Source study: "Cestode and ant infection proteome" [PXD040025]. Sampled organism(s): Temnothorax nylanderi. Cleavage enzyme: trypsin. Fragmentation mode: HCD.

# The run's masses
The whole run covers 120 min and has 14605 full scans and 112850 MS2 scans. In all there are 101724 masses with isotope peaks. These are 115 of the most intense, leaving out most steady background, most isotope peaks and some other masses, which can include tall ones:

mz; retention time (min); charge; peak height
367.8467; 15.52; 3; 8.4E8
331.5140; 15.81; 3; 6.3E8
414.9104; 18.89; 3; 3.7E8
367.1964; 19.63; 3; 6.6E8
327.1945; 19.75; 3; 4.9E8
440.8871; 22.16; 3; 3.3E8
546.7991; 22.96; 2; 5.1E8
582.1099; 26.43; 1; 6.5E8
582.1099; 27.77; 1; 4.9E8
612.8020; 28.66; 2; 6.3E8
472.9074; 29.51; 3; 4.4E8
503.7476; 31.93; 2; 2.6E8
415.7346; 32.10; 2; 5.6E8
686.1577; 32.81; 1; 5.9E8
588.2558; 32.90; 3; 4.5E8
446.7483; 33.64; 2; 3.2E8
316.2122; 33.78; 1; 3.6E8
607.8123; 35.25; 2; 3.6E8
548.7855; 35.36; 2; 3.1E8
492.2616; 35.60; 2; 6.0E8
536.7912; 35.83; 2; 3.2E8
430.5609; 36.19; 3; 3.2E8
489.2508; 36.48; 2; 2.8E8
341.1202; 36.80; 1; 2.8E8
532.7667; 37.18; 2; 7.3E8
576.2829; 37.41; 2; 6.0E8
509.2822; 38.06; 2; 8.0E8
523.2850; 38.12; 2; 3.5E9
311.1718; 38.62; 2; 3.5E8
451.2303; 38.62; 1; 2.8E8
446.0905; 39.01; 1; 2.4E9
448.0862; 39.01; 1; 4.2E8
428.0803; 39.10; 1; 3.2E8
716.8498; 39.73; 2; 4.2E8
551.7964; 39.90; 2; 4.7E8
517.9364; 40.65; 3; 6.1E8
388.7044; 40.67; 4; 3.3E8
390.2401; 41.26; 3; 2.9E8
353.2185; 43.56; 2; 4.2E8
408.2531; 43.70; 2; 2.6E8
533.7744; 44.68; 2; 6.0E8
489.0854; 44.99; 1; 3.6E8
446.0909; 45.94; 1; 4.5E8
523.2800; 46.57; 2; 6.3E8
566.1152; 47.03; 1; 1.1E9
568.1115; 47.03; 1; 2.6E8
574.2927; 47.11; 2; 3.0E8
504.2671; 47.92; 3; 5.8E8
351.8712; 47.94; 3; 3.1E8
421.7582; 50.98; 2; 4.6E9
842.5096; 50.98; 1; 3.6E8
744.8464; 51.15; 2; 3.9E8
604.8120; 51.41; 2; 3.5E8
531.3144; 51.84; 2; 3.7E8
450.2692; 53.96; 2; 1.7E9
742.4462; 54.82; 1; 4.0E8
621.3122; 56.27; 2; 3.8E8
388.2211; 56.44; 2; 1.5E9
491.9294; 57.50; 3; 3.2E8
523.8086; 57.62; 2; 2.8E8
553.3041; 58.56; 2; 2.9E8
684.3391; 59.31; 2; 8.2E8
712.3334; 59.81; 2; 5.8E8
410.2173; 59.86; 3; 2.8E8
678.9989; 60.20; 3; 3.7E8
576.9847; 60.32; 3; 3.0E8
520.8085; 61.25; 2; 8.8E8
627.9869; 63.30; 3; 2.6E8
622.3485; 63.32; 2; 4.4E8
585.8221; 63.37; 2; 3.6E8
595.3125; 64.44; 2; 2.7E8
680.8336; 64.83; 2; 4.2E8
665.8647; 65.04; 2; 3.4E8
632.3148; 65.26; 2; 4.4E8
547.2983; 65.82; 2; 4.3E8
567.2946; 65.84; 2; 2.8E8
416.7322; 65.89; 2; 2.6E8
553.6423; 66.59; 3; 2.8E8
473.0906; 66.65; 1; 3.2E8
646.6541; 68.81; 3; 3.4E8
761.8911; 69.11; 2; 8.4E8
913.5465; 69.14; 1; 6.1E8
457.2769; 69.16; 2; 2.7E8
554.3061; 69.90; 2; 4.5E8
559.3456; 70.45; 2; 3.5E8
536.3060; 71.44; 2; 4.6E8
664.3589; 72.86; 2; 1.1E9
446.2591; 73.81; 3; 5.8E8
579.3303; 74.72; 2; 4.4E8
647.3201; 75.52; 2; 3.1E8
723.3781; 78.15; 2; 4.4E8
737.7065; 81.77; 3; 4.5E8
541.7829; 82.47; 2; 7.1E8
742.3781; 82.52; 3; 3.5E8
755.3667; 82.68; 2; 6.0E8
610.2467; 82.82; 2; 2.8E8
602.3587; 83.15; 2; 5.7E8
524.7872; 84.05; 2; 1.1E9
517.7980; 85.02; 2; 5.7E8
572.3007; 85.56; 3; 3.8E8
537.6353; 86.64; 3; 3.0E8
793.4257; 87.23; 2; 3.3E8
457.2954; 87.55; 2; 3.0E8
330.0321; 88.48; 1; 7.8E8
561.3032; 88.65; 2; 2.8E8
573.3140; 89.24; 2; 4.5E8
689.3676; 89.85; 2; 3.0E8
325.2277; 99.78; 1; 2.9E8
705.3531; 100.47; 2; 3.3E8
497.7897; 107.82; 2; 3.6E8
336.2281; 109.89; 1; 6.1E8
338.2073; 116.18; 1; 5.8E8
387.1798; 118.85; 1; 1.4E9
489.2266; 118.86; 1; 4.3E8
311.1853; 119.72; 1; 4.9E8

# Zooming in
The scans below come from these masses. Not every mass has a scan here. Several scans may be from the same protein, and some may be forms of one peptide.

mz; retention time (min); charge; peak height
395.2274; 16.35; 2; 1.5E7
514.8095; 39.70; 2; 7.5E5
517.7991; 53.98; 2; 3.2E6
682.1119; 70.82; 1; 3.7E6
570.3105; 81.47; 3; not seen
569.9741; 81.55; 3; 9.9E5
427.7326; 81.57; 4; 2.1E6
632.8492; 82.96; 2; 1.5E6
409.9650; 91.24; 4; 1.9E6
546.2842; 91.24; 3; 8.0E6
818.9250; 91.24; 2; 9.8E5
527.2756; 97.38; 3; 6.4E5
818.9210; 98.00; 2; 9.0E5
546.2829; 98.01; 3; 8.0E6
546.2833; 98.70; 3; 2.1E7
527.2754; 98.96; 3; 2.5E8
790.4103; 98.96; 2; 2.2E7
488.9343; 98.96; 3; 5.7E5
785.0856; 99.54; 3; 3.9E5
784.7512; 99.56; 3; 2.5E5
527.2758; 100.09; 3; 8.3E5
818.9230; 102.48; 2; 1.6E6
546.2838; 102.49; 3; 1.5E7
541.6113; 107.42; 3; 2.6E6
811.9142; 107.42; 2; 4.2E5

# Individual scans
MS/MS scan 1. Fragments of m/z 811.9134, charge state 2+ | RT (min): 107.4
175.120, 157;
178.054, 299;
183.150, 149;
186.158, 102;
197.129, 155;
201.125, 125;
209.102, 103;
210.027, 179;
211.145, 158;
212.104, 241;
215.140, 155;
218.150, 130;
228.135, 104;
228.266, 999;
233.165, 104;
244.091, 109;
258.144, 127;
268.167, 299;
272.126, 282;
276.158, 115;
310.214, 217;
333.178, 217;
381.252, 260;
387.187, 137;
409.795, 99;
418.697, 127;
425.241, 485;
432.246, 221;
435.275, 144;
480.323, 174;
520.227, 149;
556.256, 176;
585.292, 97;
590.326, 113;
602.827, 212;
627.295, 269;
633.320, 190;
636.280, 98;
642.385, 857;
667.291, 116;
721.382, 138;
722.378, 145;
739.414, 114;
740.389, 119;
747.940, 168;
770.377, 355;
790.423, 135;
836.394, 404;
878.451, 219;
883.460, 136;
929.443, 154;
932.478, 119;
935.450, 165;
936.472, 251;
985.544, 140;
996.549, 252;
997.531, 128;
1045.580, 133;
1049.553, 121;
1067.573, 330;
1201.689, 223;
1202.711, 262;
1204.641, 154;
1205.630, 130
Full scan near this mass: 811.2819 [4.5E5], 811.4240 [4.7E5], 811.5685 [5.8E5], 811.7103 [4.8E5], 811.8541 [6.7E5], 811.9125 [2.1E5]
Labelled peaks: 276.158 y2 +EK; 520.227 y4 +DE; 633.320 y5 +L; 770.377 y6 +H; 883.460 y7 +I; 996.549 y8 +L; 1067.573 y9 +A; 1204.641 y10 +H; 602.827 y10^2+; 272.126 b2 +[+43.0058]-DL; 556.256 b4 +FH; 627.295 b5 +A; 740.389 b6 +L; 258.144 y2-H2O; 387.187 y3-H2O; 722.378 b6-H2O; 435.275 internal HALI
Suggested sequence: [+43.0058]-DLFHALIHLDEEK
ID confidence: more likely than not

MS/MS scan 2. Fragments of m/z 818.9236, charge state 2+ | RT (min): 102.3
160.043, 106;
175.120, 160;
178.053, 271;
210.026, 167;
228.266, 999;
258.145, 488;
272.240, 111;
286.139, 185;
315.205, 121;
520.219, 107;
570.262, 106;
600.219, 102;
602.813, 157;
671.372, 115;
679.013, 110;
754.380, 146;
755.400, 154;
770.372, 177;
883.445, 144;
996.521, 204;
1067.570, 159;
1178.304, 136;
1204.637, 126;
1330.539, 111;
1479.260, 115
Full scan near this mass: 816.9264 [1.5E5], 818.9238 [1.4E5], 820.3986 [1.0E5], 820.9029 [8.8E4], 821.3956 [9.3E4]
Labelled peaks: 520.219 y4; 770.372 y6 +HL; 883.445 y7 +I; 996.521 y8 +L; 1067.570 y9 +A; 1204.637 y10 +H; 602.813 y10^2+; 286.139 b2 +[+57.0215]-DL; 570.262 b4 +FH; 754.380 b6 +AL; 258.145 a2
Suggested sequence: [+57.0215]-DLFHALIHLDEEK
ID confidence: more likely than not
Competing matches: D[+57.0215]LFHALIHLDEEK (less likely)

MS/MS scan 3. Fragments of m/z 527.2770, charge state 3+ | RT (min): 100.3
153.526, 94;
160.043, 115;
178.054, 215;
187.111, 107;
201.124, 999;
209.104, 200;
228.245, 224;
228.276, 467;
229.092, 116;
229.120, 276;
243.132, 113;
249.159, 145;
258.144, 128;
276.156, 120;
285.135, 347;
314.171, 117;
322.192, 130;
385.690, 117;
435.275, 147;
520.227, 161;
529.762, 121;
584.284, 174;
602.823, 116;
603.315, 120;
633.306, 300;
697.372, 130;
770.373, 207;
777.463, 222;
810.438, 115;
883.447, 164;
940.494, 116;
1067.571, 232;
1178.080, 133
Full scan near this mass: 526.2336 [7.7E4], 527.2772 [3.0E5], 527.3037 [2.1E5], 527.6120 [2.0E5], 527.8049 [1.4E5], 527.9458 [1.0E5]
Labelled peaks: 276.156 y2 +EK; 520.227 y4 +DE; 633.306 y5 +L; 770.373 y6 +H; 385.690 y6^2+; 883.447 y7 +I; 1067.571 y9 +AL; 602.823 y10^2+ +H; 229.120 b2 +DL; 584.284 b5 +FHA; 697.372 b6 +L; 810.438 b7 +I; 258.144 y2-H2O; 201.124 a2; 209.104 internal HA; 285.135 internal FH; 435.275 internal HALI
Suggested sequence: DLFHALIHLDEEK
ID confidence: almost certain

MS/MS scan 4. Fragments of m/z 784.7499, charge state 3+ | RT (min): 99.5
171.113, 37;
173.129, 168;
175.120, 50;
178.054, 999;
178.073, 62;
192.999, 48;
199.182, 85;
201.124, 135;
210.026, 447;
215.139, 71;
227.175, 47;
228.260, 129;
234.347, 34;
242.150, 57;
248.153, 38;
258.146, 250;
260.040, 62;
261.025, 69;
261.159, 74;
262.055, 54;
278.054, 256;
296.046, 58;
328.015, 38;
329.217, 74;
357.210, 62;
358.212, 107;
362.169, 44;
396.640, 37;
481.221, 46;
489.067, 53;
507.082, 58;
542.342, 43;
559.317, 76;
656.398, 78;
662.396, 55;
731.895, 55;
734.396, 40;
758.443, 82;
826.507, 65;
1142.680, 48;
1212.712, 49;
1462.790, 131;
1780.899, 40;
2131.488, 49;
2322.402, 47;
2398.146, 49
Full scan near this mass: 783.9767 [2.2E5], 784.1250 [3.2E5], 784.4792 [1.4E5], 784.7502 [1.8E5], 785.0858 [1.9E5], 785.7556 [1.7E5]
Labelled peaks: 261.159 y2 +NK; 358.212 y3 +P; 758.443 y7; 1462.790 y13; 731.895 y13^2+; 201.124 b2 +SL; 258.146 b3 +G; 357.210 b4 +V; 559.317 y10-H2O^2+; 173.129 a2; 329.217 a4
Suggested sequence: SLGVLFSADPTETYLLVTSPNK
ID confidence: highly likely

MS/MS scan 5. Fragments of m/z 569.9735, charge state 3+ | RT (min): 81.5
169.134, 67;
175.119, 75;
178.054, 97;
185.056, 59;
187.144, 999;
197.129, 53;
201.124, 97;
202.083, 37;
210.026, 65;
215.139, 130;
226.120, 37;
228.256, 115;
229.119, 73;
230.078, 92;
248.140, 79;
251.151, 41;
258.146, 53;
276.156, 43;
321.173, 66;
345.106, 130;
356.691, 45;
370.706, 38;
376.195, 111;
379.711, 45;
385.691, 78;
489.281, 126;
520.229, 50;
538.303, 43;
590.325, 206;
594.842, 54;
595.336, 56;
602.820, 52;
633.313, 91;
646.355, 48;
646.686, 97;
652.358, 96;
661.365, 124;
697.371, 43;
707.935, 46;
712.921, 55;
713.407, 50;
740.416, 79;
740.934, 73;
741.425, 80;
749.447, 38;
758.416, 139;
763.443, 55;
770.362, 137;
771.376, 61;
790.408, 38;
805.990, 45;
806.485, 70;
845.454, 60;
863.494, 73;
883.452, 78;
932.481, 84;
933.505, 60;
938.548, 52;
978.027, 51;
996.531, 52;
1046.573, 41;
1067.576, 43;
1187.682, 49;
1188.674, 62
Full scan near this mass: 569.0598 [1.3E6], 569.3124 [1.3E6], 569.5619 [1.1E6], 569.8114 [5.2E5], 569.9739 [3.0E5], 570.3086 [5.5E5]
Compared with scan 3, the neutral mass is about 128.09 Da heavier. The peaks in common include that scan's y2, y4, y5, y6, y6^2+, y7, y9 and y10^2+. Moved by the same mass: that scan's b7 to 938.548 (b8 here).
Labelled peaks: 276.156 y2 +EK; 520.229 y4 +DE; 633.313 y5 +L; 770.362 y6 +H; 385.691 y6^2+; 883.452 y7 +I; 996.531 y8 +L; 1067.576 y9 +A; 602.820 y10^2+ +H; 790.408 y13^2+ +DLF; 321.173 b5^2+; 356.691 b6^2+ +A; 938.548 b8 +LI; 538.303 b9^2+ +H; 1188.674 b10 +L; 594.842 b10^2+; 652.358 b11^2+ +D; 258.146 y2-H2O; 226.120 b2-H2O
Suggested sequence: KDLFHALIHLDEEK
ID confidence: almost certain

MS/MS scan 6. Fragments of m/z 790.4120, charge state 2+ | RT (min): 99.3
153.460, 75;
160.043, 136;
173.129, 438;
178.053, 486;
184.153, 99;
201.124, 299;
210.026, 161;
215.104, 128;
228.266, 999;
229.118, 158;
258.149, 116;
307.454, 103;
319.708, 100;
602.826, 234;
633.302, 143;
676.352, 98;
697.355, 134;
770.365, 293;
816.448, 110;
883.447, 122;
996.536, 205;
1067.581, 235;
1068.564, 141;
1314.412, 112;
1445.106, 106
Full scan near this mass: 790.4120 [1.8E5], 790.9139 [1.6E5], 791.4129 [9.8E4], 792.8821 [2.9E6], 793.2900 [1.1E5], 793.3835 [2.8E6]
The same neutral mass as scan 3, in a different charge state. Recurring here: scan 3's b2, b6, y5, y6, y7, y9 and y10^2+.
Labelled peaks: 633.302 y5; 770.365 y6 +H; 883.447 y7 +I; 996.536 y8 +L; 1067.581 y9 +A; 602.826 y10^2+ +H; 676.352 y11^2+ +F; 229.118 b2 +DL; 697.355 b6; 258.149 y2-H2O; 201.124 a2
Suggested sequence: DLFHALIHLDEEK
ID confidence: almost certain

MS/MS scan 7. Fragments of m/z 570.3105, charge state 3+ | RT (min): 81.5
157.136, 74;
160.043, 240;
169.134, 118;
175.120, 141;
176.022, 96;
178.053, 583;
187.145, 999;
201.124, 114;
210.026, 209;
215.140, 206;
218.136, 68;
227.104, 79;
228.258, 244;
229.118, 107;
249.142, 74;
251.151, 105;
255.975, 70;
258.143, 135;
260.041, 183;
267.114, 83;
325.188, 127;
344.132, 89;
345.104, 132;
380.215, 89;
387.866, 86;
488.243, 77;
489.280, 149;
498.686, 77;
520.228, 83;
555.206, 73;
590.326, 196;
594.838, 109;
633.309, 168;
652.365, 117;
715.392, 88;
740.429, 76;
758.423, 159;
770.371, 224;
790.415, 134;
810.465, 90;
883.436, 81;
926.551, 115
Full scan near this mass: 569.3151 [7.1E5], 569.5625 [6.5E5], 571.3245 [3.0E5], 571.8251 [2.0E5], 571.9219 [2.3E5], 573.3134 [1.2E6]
Labelled peaks: 520.228 y4; 633.309 y5 +L; 770.371 y6 +H; 883.436 y7 +I; 790.415 y13^2+; 594.838 b10^2+; 652.365 b11^2+ +D; 258.143 y2-H2O; 227.104 b2-NH3
Suggested sequence: KDLFHALIHLDEEK selected as M+1
ID confidence: highly likely

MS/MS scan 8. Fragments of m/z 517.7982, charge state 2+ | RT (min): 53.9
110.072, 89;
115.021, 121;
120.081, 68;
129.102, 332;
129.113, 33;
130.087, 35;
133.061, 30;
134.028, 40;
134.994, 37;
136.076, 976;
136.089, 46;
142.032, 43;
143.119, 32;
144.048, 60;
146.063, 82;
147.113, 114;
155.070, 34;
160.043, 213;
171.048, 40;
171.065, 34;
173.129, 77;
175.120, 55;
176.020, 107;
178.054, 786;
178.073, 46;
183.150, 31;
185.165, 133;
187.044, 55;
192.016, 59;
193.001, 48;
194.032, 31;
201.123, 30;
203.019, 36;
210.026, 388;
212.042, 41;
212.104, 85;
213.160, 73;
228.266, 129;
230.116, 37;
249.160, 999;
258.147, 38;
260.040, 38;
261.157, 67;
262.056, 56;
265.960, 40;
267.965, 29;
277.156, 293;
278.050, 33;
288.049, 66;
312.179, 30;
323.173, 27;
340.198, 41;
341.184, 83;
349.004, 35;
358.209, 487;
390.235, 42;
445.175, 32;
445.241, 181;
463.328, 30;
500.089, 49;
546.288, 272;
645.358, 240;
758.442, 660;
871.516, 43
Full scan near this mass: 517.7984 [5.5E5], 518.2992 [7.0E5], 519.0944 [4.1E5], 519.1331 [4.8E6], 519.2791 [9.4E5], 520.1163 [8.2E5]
Against scan 4, the neutral mass is about 1317.65 Da lighter. The peaks in common include scan 4's y2, y3 and y7.
Labelled peaks: 147.113 y1 +K; 261.157 y2 +N; 358.209 y3 +P; 445.241 y4 +S; 546.288 y5 +T; 645.358 y6 +V; 758.442 y7 +L; 277.156 b2 +YL; 390.235 b3 +L; 129.102 y1-H2O; 130.087 y1-NH3; 340.198 y3-H2O; 341.184 y3-NH3; 249.160 a2; 173.129 internal VT-CO; 185.165 internal LV-CO; 201.123 internal VT; 212.104 internal PN; 213.160 internal LV; 136.076 immonium Y
Suggested sequence: YLLVTSPNK
ID confidence: almost certain

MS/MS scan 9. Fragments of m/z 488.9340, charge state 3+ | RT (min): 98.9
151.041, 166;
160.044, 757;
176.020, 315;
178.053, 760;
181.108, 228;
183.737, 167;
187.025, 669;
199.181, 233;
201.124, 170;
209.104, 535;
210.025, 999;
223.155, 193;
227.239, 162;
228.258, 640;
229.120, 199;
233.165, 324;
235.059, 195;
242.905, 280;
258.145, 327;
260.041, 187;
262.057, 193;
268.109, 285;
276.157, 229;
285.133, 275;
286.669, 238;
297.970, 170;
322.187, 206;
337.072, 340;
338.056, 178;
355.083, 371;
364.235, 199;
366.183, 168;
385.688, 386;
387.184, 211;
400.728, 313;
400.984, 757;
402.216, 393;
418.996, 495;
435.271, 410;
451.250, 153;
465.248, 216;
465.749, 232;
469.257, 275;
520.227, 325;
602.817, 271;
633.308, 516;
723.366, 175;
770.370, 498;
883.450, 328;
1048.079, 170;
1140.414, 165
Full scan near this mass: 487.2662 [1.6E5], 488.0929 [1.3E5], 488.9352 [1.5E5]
Relative to scan 3, the neutral mass is about 115.03 Da lighter. Recurring here: that scan's y2, y4, y5, y6, y6^2+, y7 and y10^2+. Shifted by that mass: that scan's b5 to 469.257 (b4 here).
Labelled peaks: 276.157 y2 +EK; 520.227 y4 +DE; 633.308 y5 +L; 770.370 y6 +H; 385.688 y6^2+; 883.450 y7 +I; 602.817 y10^2+ +HAL; 402.216 y10^3+; 469.257 b4; 258.145 y2-H2O; 387.184 y3-H2O; 451.250 b4-H2O; 233.165 a2; 322.187 internal HAL; 364.235 internal LIH; 435.271 internal HALI
Suggested sequence: LFHALIHLDEEK
ID confidence: almost certain

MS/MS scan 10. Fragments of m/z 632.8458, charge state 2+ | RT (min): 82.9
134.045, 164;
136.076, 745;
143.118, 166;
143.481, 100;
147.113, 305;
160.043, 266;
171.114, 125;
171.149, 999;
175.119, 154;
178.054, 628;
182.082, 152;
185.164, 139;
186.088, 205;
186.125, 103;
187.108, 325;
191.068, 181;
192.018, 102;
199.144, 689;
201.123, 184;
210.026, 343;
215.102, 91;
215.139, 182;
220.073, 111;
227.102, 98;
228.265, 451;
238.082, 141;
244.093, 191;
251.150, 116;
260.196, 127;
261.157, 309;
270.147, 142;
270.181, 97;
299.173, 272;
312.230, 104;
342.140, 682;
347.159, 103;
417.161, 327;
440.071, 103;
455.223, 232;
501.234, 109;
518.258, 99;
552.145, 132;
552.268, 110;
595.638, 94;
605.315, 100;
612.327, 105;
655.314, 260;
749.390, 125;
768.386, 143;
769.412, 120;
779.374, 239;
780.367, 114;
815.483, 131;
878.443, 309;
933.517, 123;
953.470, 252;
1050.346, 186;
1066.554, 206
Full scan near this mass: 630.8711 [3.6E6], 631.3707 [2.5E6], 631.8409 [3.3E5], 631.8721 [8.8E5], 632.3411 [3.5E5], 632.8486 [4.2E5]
Labelled peaks: 134.045 y1 +D; 342.140 y3 +HA; 455.223 y4 +I; 655.314 y6 +AE; 768.386 y7 +L; 953.470 y9 +GQ; 1066.554 y10 +L; 199.144 b2 +VV; 312.230 b3 +L; 878.443 y8-H2O; 171.149 a2; 270.181 internal VLG; 299.173 internal LGQ
Suggested sequence: VVLGQLAEIHAD
ID confidence: highly likely

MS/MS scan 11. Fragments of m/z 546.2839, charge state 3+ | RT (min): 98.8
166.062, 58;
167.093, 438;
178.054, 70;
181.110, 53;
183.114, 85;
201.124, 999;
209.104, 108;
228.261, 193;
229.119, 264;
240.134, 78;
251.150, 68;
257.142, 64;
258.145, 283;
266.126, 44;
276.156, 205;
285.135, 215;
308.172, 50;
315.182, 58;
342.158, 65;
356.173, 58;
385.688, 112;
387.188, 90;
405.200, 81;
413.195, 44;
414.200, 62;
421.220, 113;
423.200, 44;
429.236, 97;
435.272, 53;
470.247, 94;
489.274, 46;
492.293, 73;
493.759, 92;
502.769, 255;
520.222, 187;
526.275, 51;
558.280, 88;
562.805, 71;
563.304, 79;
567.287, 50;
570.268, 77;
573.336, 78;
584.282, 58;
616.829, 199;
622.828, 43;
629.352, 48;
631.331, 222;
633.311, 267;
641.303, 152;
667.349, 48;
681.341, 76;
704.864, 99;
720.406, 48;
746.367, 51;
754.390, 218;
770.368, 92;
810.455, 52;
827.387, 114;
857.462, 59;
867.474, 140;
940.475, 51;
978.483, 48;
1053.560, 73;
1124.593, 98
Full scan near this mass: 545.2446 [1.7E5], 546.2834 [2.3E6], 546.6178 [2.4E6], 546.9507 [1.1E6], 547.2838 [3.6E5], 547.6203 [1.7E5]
Labelled peaks: 276.156 y2 +EK; 405.200 y3 +E; 520.222 y4 +D; 633.311 y5 +L; 827.387 y6 +H[+57.0215]; 414.200 y6^2+; 940.475 y7 +I; 1053.560 y8 +L; 1124.593 y9 +A; 562.805 y9^2+; 631.331 y10^2+ +H; 704.864 y11^2+ +F; 470.247 y11^3+; 229.119 b2 +DL; 584.282 b5 +FHA; 810.455 b7 +LI; 502.769 b8^2+ +H[+57.0215]; 616.829 b10^2+ +LD; 681.341 b11^2+ +E; 258.145 y2-H2O; 387.188 y3-H2O; 622.828 y10-NH3^2+; 493.759 b8-H2O^2+; 201.124 a2; 181.110 internal HA-CO; 209.104 internal HA; 257.142 internal FH-CO; 285.135 internal FH; 308.172 internal IH[+57.0215]; 356.173 internal FHA; 423.200 internal H[+57.0215]LD; 435.272 internal HALI; 492.293 internal ALIH[+57.0215]; 563.304 y9^2+ M+1
Suggested sequence: DLFHALIH[+57.0215]LDEEK
ID confidence: less likely
Competing matches: DLFH[+57.0215]ALIHLDEEK (less likely)

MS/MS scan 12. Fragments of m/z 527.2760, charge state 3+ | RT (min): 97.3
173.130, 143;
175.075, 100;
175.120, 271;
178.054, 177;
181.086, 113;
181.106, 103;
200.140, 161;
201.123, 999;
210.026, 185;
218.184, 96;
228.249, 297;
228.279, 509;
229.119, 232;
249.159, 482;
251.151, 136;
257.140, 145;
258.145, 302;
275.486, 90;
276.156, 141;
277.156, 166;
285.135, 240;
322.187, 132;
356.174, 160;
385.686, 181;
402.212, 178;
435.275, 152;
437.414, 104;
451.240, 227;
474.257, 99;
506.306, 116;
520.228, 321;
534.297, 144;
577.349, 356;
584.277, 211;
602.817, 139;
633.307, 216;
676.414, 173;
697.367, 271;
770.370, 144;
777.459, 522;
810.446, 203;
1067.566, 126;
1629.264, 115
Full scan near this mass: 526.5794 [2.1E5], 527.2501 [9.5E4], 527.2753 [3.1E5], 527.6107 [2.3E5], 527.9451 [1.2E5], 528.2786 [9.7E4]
The same precursor as scan 3, but 3 min earlier. The peaks in common include that scan's b7, y2, y4, y5, y6, y6^2+, y9 and y10^2+.
Labelled peaks: 276.156 y2 +EK; 520.228 y4 +DE; 633.307 y5 +L; 770.370 y6 +H; 385.686 y6^2+; 1067.566 y9 +ALI; 534.297 y9^2+; 602.817 y10^2+ +H; 402.212 y10^3+; 451.240 y11^3+ +F; 229.119 b2 +DL; 584.277 b5 +FHA; 697.367 b6 +L; 810.446 b7 +I; 474.257 b8^2+ +H; 258.145 y2-H2O; 201.123 a2; 322.187 internal HAL
Suggested sequence: DLFHALIHLDEEK
ID confidence: almost certain

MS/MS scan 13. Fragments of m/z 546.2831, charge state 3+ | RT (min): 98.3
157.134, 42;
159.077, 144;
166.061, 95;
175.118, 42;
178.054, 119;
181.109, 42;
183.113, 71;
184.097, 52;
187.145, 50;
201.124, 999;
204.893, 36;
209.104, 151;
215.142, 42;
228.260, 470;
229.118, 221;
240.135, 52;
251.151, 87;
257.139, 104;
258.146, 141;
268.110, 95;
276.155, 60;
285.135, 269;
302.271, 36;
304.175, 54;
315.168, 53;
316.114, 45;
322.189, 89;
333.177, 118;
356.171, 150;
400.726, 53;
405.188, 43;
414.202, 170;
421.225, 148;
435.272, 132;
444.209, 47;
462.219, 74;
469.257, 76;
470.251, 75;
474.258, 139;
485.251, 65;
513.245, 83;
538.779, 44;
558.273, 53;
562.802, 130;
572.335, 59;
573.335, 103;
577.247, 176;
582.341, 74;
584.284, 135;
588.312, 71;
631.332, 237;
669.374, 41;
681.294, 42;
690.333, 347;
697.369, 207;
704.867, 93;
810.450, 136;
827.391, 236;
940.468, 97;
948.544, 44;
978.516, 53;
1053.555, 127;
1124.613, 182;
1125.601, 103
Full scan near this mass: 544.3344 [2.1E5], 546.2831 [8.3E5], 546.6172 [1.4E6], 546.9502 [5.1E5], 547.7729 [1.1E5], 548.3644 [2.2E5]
Labelled peaks: 333.177 y2 +E[+57.0215]K; 462.219 y3 +E; 577.247 y4 +D; 690.333 y5 +L; 827.391 y6 +H; 414.202 y6^2+; 940.468 y7 +I; 1053.555 y8 +L; 562.802 y9^2+ +A; 631.332 y10^2+ +H; 421.225 y10^3+; 704.867 y11^2+ +F; 229.118 b2 +DL; 513.245 b4 +FH; 584.284 b5 +A; 697.369 b6 +L; 810.450 b7 +I; 474.258 b8^2+ +H; 588.312 b10^2+ +LD; 315.168 y2-H2O; 444.209 y3-H2O; 405.188 y6-H2O^2+; 201.124 a2; 485.251 a4; 669.374 a6; 181.109 internal HA-CO; 209.104 internal HA; 251.151 internal IH; 257.139 internal FH-CO; 285.135 internal FH; 316.114 internal EE[+57.0215]; 322.189 internal HAL; 356.171 internal FHA; 435.272 internal HALI; 469.257 internal LFHA
Suggested sequence: DLFHALIHLDEE[+57.0215]K
ID confidence: about even
Competing matches: DLFHALIHLDE[+57.0215]EK (less likely)

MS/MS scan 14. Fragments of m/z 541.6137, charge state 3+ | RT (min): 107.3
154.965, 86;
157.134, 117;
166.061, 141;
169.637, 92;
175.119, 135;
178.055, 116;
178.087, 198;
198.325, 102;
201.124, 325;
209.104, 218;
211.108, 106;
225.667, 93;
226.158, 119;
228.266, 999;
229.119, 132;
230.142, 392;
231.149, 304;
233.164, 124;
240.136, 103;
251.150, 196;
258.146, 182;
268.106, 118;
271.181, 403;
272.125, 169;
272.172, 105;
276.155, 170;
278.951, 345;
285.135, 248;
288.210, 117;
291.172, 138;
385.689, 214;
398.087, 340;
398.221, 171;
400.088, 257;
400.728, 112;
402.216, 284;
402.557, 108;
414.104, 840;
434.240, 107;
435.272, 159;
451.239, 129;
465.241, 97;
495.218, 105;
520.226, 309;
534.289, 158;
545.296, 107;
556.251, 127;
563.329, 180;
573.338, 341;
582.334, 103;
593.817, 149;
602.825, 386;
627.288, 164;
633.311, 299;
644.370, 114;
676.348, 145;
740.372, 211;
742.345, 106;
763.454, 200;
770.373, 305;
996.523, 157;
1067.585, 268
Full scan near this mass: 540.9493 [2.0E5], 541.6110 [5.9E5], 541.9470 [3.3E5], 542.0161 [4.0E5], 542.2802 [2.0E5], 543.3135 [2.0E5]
Relative to scan 6, the neutral mass is about 43.01 Da heavier. Shared peaks include scan 6's y5, y6, y8, y9, y10^2+ and y11^2+. Moved by the same mass: that scan's b2 to 272.125, b6 to 740.372.
Labelled peaks: 276.155 y2 +EK; 520.226 y4 +DE; 633.311 y5 +L; 770.373 y6 +H; 385.689 y6^2+; 996.523 y8 +LI; 1067.585 y9 +A; 534.289 y9^2+; 602.825 y10^2+ +H; 402.216 y10^3+; 676.348 y11^2+ +F; 451.239 y11^3+; 272.125 b2 +[+43.0058]-DL; 556.251 b4 +FH; 627.288 b5 +A; 740.372 b6 +L; 258.146 y2-H2O; 593.817 y10-H2O^2+; 398.221 internal LFH; 435.272 internal HALI; 495.218 internal HLDE
Suggested sequence: [+43.0058]-DLFHALIHLDEEK
ID confidence: highly likely

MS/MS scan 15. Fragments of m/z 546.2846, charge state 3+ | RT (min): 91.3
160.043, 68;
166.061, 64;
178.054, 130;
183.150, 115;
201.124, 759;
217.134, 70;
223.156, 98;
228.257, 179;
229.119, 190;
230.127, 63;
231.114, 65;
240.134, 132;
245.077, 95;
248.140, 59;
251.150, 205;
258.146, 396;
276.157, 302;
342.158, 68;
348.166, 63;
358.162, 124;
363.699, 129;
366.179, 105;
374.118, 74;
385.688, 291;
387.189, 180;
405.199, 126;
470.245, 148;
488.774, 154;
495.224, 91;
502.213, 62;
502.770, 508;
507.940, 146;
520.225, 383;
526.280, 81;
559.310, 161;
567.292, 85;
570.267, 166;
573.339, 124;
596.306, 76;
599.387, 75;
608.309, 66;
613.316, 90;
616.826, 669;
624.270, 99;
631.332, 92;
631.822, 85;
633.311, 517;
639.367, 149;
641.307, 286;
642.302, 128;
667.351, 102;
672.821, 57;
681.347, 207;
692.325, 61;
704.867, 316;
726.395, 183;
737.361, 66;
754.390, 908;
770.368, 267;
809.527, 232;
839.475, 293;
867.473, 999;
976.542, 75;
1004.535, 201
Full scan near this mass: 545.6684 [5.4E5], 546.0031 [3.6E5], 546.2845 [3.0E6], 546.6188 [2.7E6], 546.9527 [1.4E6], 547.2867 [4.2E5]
Compared with scan 6, the neutral mass is about 57.02 Da heavier. The peaks in common include scan 6's b2, y5 and y6. Shifted by that mass, divided by the ion's charge: that scan's b6 to 754.390, y10^2+ to 631.332, y11^2+ to 704.867.
Labelled peaks: 276.157 y2 +EK; 405.199 y3 +E; 520.225 y4 +D; 633.311 y5 +L; 770.368 y6 +H; 385.688 y6^2+; 631.332 y10^2+; 704.867 y11^2+ +F; 470.245 y11^3+; 507.940 y12^3+ +L; 229.119 b2 +DL; 570.267 b4 +FH[+57.0215]; 641.307 b5 +A; 754.390 b6 +L; 867.473 b7 +I; 1004.535 b8 +H; 502.770 b8^2+; 559.310 b9^2+ +L; 616.826 b10^2+ +D; 681.347 b11^2+ +E; 258.146 y2-H2O; 387.189 y3-H2O; 502.213 y4-H2O; 201.124 a2; 726.395 a6; 839.475 a7; 976.542 a8; 223.156 internal IH-CO; 245.077 internal DE; 251.150 internal IH; 342.158 internal FH[+57.0215]; 358.162 internal LDE; 366.179 internal HLD; 374.118 internal DEE; 495.224 internal HLDE; 526.280 internal LFH[+57.0215]A
Suggested sequence: DLFH[+57.0215]ALIHLDEEK
ID confidence: highly likely

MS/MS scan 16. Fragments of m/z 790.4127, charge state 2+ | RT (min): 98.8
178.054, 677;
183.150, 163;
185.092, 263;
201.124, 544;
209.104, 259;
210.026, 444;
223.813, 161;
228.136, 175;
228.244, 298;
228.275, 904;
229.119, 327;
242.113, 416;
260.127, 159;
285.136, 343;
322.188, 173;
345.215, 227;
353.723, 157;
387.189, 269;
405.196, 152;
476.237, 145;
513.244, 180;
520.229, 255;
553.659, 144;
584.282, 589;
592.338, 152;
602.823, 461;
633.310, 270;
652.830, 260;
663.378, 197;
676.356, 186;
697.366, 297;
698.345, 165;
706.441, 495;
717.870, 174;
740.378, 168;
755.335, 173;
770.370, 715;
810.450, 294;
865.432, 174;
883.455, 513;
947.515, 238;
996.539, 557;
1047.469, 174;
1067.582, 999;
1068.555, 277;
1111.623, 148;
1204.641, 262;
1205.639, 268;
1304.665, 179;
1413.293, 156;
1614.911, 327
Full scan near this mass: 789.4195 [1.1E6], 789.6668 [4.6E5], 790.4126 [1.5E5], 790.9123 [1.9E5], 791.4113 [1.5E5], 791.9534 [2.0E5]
The same precursor as scan 6. The peaks in common include that scan's b6, y5, y6, y7, y8, y9, y10^2+ and y11^2+.
Labelled peaks: 405.196 y3 +EEK; 520.229 y4 +D; 633.310 y5 +L; 770.370 y6 +H; 883.455 y7 +I; 996.539 y8 +L; 1067.582 y9 +A; 1204.641 y10 +H; 602.823 y10^2+; 676.356 y11^2+ +F; 229.119 b2 +DL; 513.244 b4 +FH; 584.282 b5 +A; 697.366 b6 +L; 810.450 b7 +I; 947.515 b8 +H; 1304.665 b11 +LDE; 652.830 b11^2+; 387.189 y3-H2O; 865.432 y7-H2O; 201.124 a2; 209.104 internal HA; 285.136 internal FH; 322.188 internal HAL; 1205.639 y10 M+1
Suggested sequence: DLFHALIHLDEEK
ID confidence: almost certain

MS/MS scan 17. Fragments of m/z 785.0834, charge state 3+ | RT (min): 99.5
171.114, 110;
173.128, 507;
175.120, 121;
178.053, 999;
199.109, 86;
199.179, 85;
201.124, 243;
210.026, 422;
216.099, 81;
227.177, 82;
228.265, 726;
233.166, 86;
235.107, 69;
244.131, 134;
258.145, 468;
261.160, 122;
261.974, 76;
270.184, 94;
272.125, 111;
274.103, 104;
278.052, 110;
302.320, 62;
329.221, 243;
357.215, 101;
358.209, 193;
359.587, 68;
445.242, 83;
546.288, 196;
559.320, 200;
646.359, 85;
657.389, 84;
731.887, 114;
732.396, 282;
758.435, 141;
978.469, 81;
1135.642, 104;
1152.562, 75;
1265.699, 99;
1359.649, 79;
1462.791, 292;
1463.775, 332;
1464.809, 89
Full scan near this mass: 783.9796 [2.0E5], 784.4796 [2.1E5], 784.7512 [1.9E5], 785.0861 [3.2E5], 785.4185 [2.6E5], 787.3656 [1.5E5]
Labelled peaks: 261.160 y2 +NK; 358.209 y3 +P; 445.242 y4 +S; 546.288 y5 +T; 758.435 y7 +LV; 1135.642 y10 +TYL; 1462.791 y13 +PTE; 731.887 y13^2+; 201.124 b2 +SL; 258.145 b3 +G; 357.215 b4 +V; 244.131 y2-NH3; 559.320 y10-H2O^2+; 173.128 a2; 329.221 a4; 270.184 internal LGV; 274.103 internal SAD
Suggested sequence: SLGVLFSADPTETYLLVTSPNK selected as M+1
ID confidence: highly likely

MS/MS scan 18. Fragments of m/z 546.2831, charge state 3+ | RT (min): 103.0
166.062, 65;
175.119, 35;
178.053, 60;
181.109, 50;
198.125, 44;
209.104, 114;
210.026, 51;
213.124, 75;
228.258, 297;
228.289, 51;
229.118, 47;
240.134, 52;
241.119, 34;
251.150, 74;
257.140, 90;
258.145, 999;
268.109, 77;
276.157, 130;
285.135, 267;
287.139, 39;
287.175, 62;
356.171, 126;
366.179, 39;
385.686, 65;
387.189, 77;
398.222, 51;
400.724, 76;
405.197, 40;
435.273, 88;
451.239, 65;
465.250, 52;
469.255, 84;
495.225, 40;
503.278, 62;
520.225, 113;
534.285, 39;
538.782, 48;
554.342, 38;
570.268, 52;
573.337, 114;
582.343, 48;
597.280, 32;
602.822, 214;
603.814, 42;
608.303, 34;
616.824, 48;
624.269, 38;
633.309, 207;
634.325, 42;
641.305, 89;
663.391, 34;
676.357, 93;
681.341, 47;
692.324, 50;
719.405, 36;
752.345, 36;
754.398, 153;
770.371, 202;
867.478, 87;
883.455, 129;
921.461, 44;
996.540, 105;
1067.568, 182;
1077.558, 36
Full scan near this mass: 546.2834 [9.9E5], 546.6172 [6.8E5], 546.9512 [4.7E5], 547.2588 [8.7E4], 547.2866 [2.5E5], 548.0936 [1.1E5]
Same precursor as scan 15, but 12 min later. A modification may sit on another residue here, which would move the fragments between the two sites. Shared peaks include scan 15's b10^2+, b11^2+, y2, y3, y4, y5, y6 and y6^2+.
Labelled peaks: 276.157 y2 +EK; 405.197 y3 +E; 520.225 y4 +D; 633.309 y5 +L; 770.371 y6 +H; 385.686 y6^2+; 883.455 y7 +I; 996.540 y8 +L; 1067.568 y9 +A; 534.285 y9^2+; 602.822 y10^2+ +H; 676.357 y11^2+ +F; 451.239 y11^3+; 570.268 b4; 641.305 b5 +A; 754.398 b6 +L; 867.478 b7 +I; 616.824 b10^2+ +HLD; 681.341 b11^2+ +E; 387.189 y3-H2O; 752.345 y6-H2O; 258.145 a2; 181.109 internal HA-CO; 209.104 internal HA; 229.118 internal LD; 251.150 internal IH; 257.140 internal FH-CO; 285.135 internal FH; 356.171 internal FHA; 366.179 internal HLD; 398.222 internal LFH; 435.273 internal HALI; 469.255 internal LFHA
Suggested sequence: [+57.0215]-DLFHALIHLDEEK
ID confidence: more likely than not
Competing matches: D[+57.0215]LFHALIHLDEEK (less likely)

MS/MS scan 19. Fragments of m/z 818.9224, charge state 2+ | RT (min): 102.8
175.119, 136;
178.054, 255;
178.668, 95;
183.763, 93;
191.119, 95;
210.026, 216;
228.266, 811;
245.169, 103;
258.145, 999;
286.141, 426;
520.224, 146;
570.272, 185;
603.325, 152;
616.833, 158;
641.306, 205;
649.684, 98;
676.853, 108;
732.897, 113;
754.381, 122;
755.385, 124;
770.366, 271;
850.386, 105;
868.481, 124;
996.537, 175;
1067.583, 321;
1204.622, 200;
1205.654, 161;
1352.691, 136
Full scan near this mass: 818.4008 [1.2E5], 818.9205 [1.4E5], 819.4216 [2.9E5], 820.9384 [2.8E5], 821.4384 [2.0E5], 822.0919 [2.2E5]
The same neutral mass as scan 15, at another charge, but 11 min later. A modification may sit on another residue here, which would move the fragments between the two sites. Recurring here: that scan's b4, b5, b6, b10^2+, y4 and y6.
Labelled peaks: 520.224 y4; 770.366 y6 +HL; 996.537 y8 +LI; 1067.583 y9 +A; 1204.622 y10 +H; 732.897 y12^2+ +LF; 286.141 b2 +[+57.0215]-DL; 570.272 b4 +FH; 641.306 b5 +A; 754.381 b6 +L; 616.833 b10^2+; 258.145 a2
Suggested sequence: [+57.0215]-DLFHALIHLDEEK
ID confidence: highly likely
Competing matches: D[+57.0215]LFHALIHLDEEK (less likely)

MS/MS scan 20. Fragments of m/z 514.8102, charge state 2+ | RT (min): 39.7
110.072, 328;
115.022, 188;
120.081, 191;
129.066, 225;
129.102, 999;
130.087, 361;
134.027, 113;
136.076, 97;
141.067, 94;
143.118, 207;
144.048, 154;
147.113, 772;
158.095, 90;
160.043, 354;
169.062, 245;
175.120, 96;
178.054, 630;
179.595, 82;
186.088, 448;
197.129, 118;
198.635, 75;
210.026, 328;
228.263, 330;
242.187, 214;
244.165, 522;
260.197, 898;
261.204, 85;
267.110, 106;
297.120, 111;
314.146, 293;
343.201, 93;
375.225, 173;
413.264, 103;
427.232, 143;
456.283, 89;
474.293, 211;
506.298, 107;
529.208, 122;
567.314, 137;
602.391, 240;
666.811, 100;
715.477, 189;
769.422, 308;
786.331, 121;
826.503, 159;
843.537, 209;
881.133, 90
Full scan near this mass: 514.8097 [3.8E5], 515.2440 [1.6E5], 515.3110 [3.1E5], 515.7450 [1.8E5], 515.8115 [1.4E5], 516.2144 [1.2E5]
Labelled peaks: 147.113 y1 +K; 260.197 y2 +L; 375.225 y3 +D; 474.293 y4 +V; 602.391 y5 +K; 715.477 y6 +L; 843.537 y7 +Q; 186.088 b2 +GQ; 314.146 b3 +Q; 427.232 b4 +L; 769.422 b7 +KVD; 129.102 y1-H2O; 130.087 y1-NH3; 242.187 y2-H2O; 456.283 y4-H2O; 826.503 y7-NH3; 413.264 y7-H2O^2+; 169.062 b2-NH3; 297.120 b3-NH3; 158.095 a2; 506.298 precursor-NH3^2+; 343.201 internal KVD
Suggested sequence: GQQLKVDLK
ID confidence: almost certain

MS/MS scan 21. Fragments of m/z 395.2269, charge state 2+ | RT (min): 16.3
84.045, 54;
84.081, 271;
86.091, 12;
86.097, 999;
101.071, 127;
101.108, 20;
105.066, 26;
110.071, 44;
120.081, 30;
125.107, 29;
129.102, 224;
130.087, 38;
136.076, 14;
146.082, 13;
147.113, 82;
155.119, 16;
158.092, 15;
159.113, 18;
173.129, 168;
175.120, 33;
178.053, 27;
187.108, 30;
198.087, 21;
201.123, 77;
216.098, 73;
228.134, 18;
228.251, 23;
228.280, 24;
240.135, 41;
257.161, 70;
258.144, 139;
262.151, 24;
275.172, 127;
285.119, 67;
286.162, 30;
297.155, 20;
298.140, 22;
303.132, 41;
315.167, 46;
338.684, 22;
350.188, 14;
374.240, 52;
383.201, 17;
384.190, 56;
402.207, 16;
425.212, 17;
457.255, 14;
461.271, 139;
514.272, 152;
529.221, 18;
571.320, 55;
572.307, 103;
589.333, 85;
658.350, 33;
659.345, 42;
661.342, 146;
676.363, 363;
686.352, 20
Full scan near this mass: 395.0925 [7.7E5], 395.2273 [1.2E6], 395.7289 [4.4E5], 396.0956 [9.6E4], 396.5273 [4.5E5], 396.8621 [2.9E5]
Labelled peaks: 147.113 y1 +K; 275.172 y2 +Q; 374.240 y3 +V; 461.271 y4 +S; 589.333 y5 +Q; 676.363 y6 +S; 338.684 y6^2+; 201.123 b2 +LS; 129.102 y1-H2O; 130.087 y1-NH3; 257.161 y2-H2O; 258.144 y2-NH3; 571.320 y5-H2O; 572.307 y5-NH3; 286.162 y5-H2O^2+; 658.350 y6-H2O; 659.345 y6-NH3; 173.129 a2; 159.113 internal SV-CO; 187.108 internal SV; 198.087 internal SQ-H2O; 216.098 internal SQ; 228.134 internal VQ; 285.119 internal SQS-H2O; 297.155 internal QSV-H2O; 303.132 internal SQS; 315.167 internal QSV; 84.045 immonium Q-NH3; 84.081 immonium K-NH3; 86.097 immonium L/I; 101.071 immonium Q; 101.108 immonium K
Suggested sequence: LSQSVQK
ID confidence: almost certain

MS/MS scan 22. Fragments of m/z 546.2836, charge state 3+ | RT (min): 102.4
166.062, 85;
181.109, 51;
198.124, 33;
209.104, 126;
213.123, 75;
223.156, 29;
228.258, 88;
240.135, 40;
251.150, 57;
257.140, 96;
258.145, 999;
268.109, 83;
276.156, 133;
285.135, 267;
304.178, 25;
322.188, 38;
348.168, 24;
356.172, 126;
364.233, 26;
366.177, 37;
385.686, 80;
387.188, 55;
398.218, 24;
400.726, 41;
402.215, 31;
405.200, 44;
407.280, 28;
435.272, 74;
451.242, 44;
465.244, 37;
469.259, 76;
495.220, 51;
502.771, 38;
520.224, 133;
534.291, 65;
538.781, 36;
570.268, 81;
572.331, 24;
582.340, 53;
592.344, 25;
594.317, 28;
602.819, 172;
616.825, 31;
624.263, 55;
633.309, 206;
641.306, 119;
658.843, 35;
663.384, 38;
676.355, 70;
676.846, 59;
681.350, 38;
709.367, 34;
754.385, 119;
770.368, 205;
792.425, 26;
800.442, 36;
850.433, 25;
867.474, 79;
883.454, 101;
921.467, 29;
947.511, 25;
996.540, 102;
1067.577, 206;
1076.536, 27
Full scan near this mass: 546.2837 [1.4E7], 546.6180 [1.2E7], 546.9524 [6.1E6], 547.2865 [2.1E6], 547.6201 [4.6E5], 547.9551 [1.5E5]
Same neutral mass as scan 19, in a different charge state and at about the same time. Recurring here: that scan's b4, b5, b6, b10^2+, y4, y6, y8 and y9.
Labelled peaks: 276.156 y2 +EK; 405.200 y3 +E; 520.224 y4 +D; 633.309 y5 +L; 770.368 y6 +H; 385.686 y6^2+; 883.454 y7 +I; 996.540 y8 +L; 1067.577 y9 +A; 534.291 y9^2+; 602.819 y10^2+ +H; 402.215 y10^3+; 676.355 y11^2+ +F; 451.242 y11^3+; 570.268 b4; 641.306 b5 +A; 754.385 b6 +L; 867.474 b7 +I; 502.771 b8^2+ +H; 616.825 b10^2+ +LD; 681.350 b11^2+ +E; 387.188 y3-H2O; 258.145 a2; 181.109 internal HA-CO; 209.104 internal HA; 223.156 internal IH-CO; 251.150 internal IH; 257.140 internal FH-CO; 285.135 internal FH; 322.188 internal HAL; 356.172 internal FHA; 364.233 internal LIH; 366.177 internal HLD; 398.218 internal LFH; 435.272 internal HALI; 469.259 internal LFHA; 495.220 internal HLDE
Suggested sequence: [+57.0215]-DLFHALIHLDEEK
ID confidence: about even
Competing matches: D[+57.0215]LFHALIHLDEEK (less likely)

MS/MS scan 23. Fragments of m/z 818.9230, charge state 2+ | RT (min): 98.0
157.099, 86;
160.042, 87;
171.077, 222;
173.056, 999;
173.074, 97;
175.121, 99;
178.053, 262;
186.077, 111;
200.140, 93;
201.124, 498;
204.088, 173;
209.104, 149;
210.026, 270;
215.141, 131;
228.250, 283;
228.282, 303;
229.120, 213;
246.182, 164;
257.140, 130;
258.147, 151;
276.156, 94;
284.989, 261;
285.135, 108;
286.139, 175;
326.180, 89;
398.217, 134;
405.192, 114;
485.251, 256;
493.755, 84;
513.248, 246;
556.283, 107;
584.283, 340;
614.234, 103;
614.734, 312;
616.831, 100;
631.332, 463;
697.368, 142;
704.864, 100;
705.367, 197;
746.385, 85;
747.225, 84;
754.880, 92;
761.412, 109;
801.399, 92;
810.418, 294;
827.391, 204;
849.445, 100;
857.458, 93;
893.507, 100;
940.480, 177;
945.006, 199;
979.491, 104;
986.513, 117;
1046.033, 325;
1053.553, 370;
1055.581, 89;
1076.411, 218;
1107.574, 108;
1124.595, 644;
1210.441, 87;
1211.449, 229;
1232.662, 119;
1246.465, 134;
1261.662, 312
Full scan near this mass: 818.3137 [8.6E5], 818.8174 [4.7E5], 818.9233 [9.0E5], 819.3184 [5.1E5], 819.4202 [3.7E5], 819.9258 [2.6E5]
The same neutral mass as scan 15, at another charge, but 7 min later. A modification may sit on another residue here, which would move the fragments between the two sites. Shared peaks include that scan's b2, b10^2+, y2, y3, y10^2+ and y11^2+.
Labelled peaks: 276.156 y2 +EK; 405.192 y3 +E; 827.391 y6 +H[+57.0215]LD; 940.480 y7 +I; 1053.553 y8 +L; 1124.595 y9 +A; 1261.662 y10 +H; 631.332 y10^2+; 704.864 y11^2+ +F; 761.412 y12^2+ +L; 229.120 b2 +DL; 513.248 b4 +FH; 584.283 b5 +A; 697.368 b6 +L; 1232.662 b10; 616.831 b10^2+; 258.147 y2-H2O; 1107.574 y9-NH3; 986.513 b8-H2O; 493.755 b8-H2O^2+; 201.124 a2; 485.251 a4; 810.418 precursor-NH3^2+; 209.104 internal HA; 257.140 internal FH-CO; 285.135 internal FH; 398.217 internal LFH
Suggested sequence: DLFHALIH[+57.0215]LDEEK
ID confidence: more likely than not
Competing matches: DLFHALIHLD[+57.0215]EEK (less likely)

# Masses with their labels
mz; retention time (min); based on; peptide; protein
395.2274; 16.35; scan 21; LSQSVQK; Apolipophorins (A0A4S2KSG0)
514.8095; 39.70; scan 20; GQQLKVDLK; Apolipophorins (A0A4S2KSG0)
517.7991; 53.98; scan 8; YLLVTSPNK; Apolipophorins (A0A4S2KSG0)
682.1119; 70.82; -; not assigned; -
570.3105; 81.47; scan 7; KDLFHALIHLDEEK selected as M+1; Apolipophorins (A0A4S2KSG0)
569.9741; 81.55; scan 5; KDLFHALIHLDEEK; Apolipophorins (A0A4S2KSG0)
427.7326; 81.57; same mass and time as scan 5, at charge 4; KDLFHALIHLDEEK; Apolipophorins (A0A4S2KSG0)
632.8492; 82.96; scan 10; VVLGQLAEIHAD; Apolipophorins (A0A4S2KSG0)
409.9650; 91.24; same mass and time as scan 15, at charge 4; DLFH[+57.0215]ALIHLDEEK; Apolipophorins (A0A4S2KSG0)
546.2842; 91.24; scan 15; DLFH[+57.0215]ALIHLDEEK; Apolipophorins (A0A4S2KSG0)
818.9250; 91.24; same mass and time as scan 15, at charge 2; DLFH[+57.0215]ALIHLDEEK; Apolipophorins (A0A4S2KSG0)
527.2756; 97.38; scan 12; DLFHALIHLDEEK; Apolipophorins (A0A4S2KSG0)
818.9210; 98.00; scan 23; DLFHALIH[+57.0215]LDEEK (uncertain); Apolipophorins (A0A4S2KSG0), if the peptide is right
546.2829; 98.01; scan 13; DLFHALIHLDEE[+57.0215]K (only a guess); Apolipophorins (A0A4S2KSG0), if the peptide is right
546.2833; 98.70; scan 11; DLFHALIH[+57.0215]LDEEK (only a guess); Apolipophorins (A0A4S2KSG0), if the peptide is right
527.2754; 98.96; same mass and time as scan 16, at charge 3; DLFHALIHLDEEK; Apolipophorins (A0A4S2KSG0)
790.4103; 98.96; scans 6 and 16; DLFHALIHLDEEK; Apolipophorins (A0A4S2KSG0)
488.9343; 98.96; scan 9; LFHALIHLDEEK; Apolipophorins (A0A4S2KSG0)
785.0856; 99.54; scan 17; SLGVLFSADPTETYLLVTSPNK selected as M+1; Apolipophorins (A0A4S2KSG0)
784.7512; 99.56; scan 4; SLGVLFSADPTETYLLVTSPNK; Apolipophorins (A0A4S2KSG0)
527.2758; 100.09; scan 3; DLFHALIHLDEEK; Apolipophorins (A0A4S2KSG0)
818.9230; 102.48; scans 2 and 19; [+57.0215]-DLFHALIHLDEEK (site uncertain); Apolipophorins (A0A4S2KSG0)
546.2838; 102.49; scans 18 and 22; [+57.0215]-DLFHALIHLDEEK (uncertain); Apolipophorins (A0A4S2KSG0), if the peptide is right
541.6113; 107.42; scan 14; [+43.0058]-DLFHALIHLDEEK; Apolipophorins (A0A4S2KSG0)
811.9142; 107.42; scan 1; [+43.0058]-DLFHALIHLDEEK (uncertain); Apolipophorins (A0A4S2KSG0), if the peptide is right

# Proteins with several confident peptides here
- Scans 3, 4, 5, 6, 7, 8, 9, 10, 12, 14, 15, 16, 17, 19, 20 and 21: 8 peptides of Apolipophorins (DBV15_00558, A0A4S2KSG0, Temnothorax longispinosus). These scans cover residues 2336-2344, 2371-2392, 2403-2409, 2453-2464 and 2472-2485 of its 3437 residues. Scans 1, 2, 11, 13, 18, 22 and 23 may belong here too.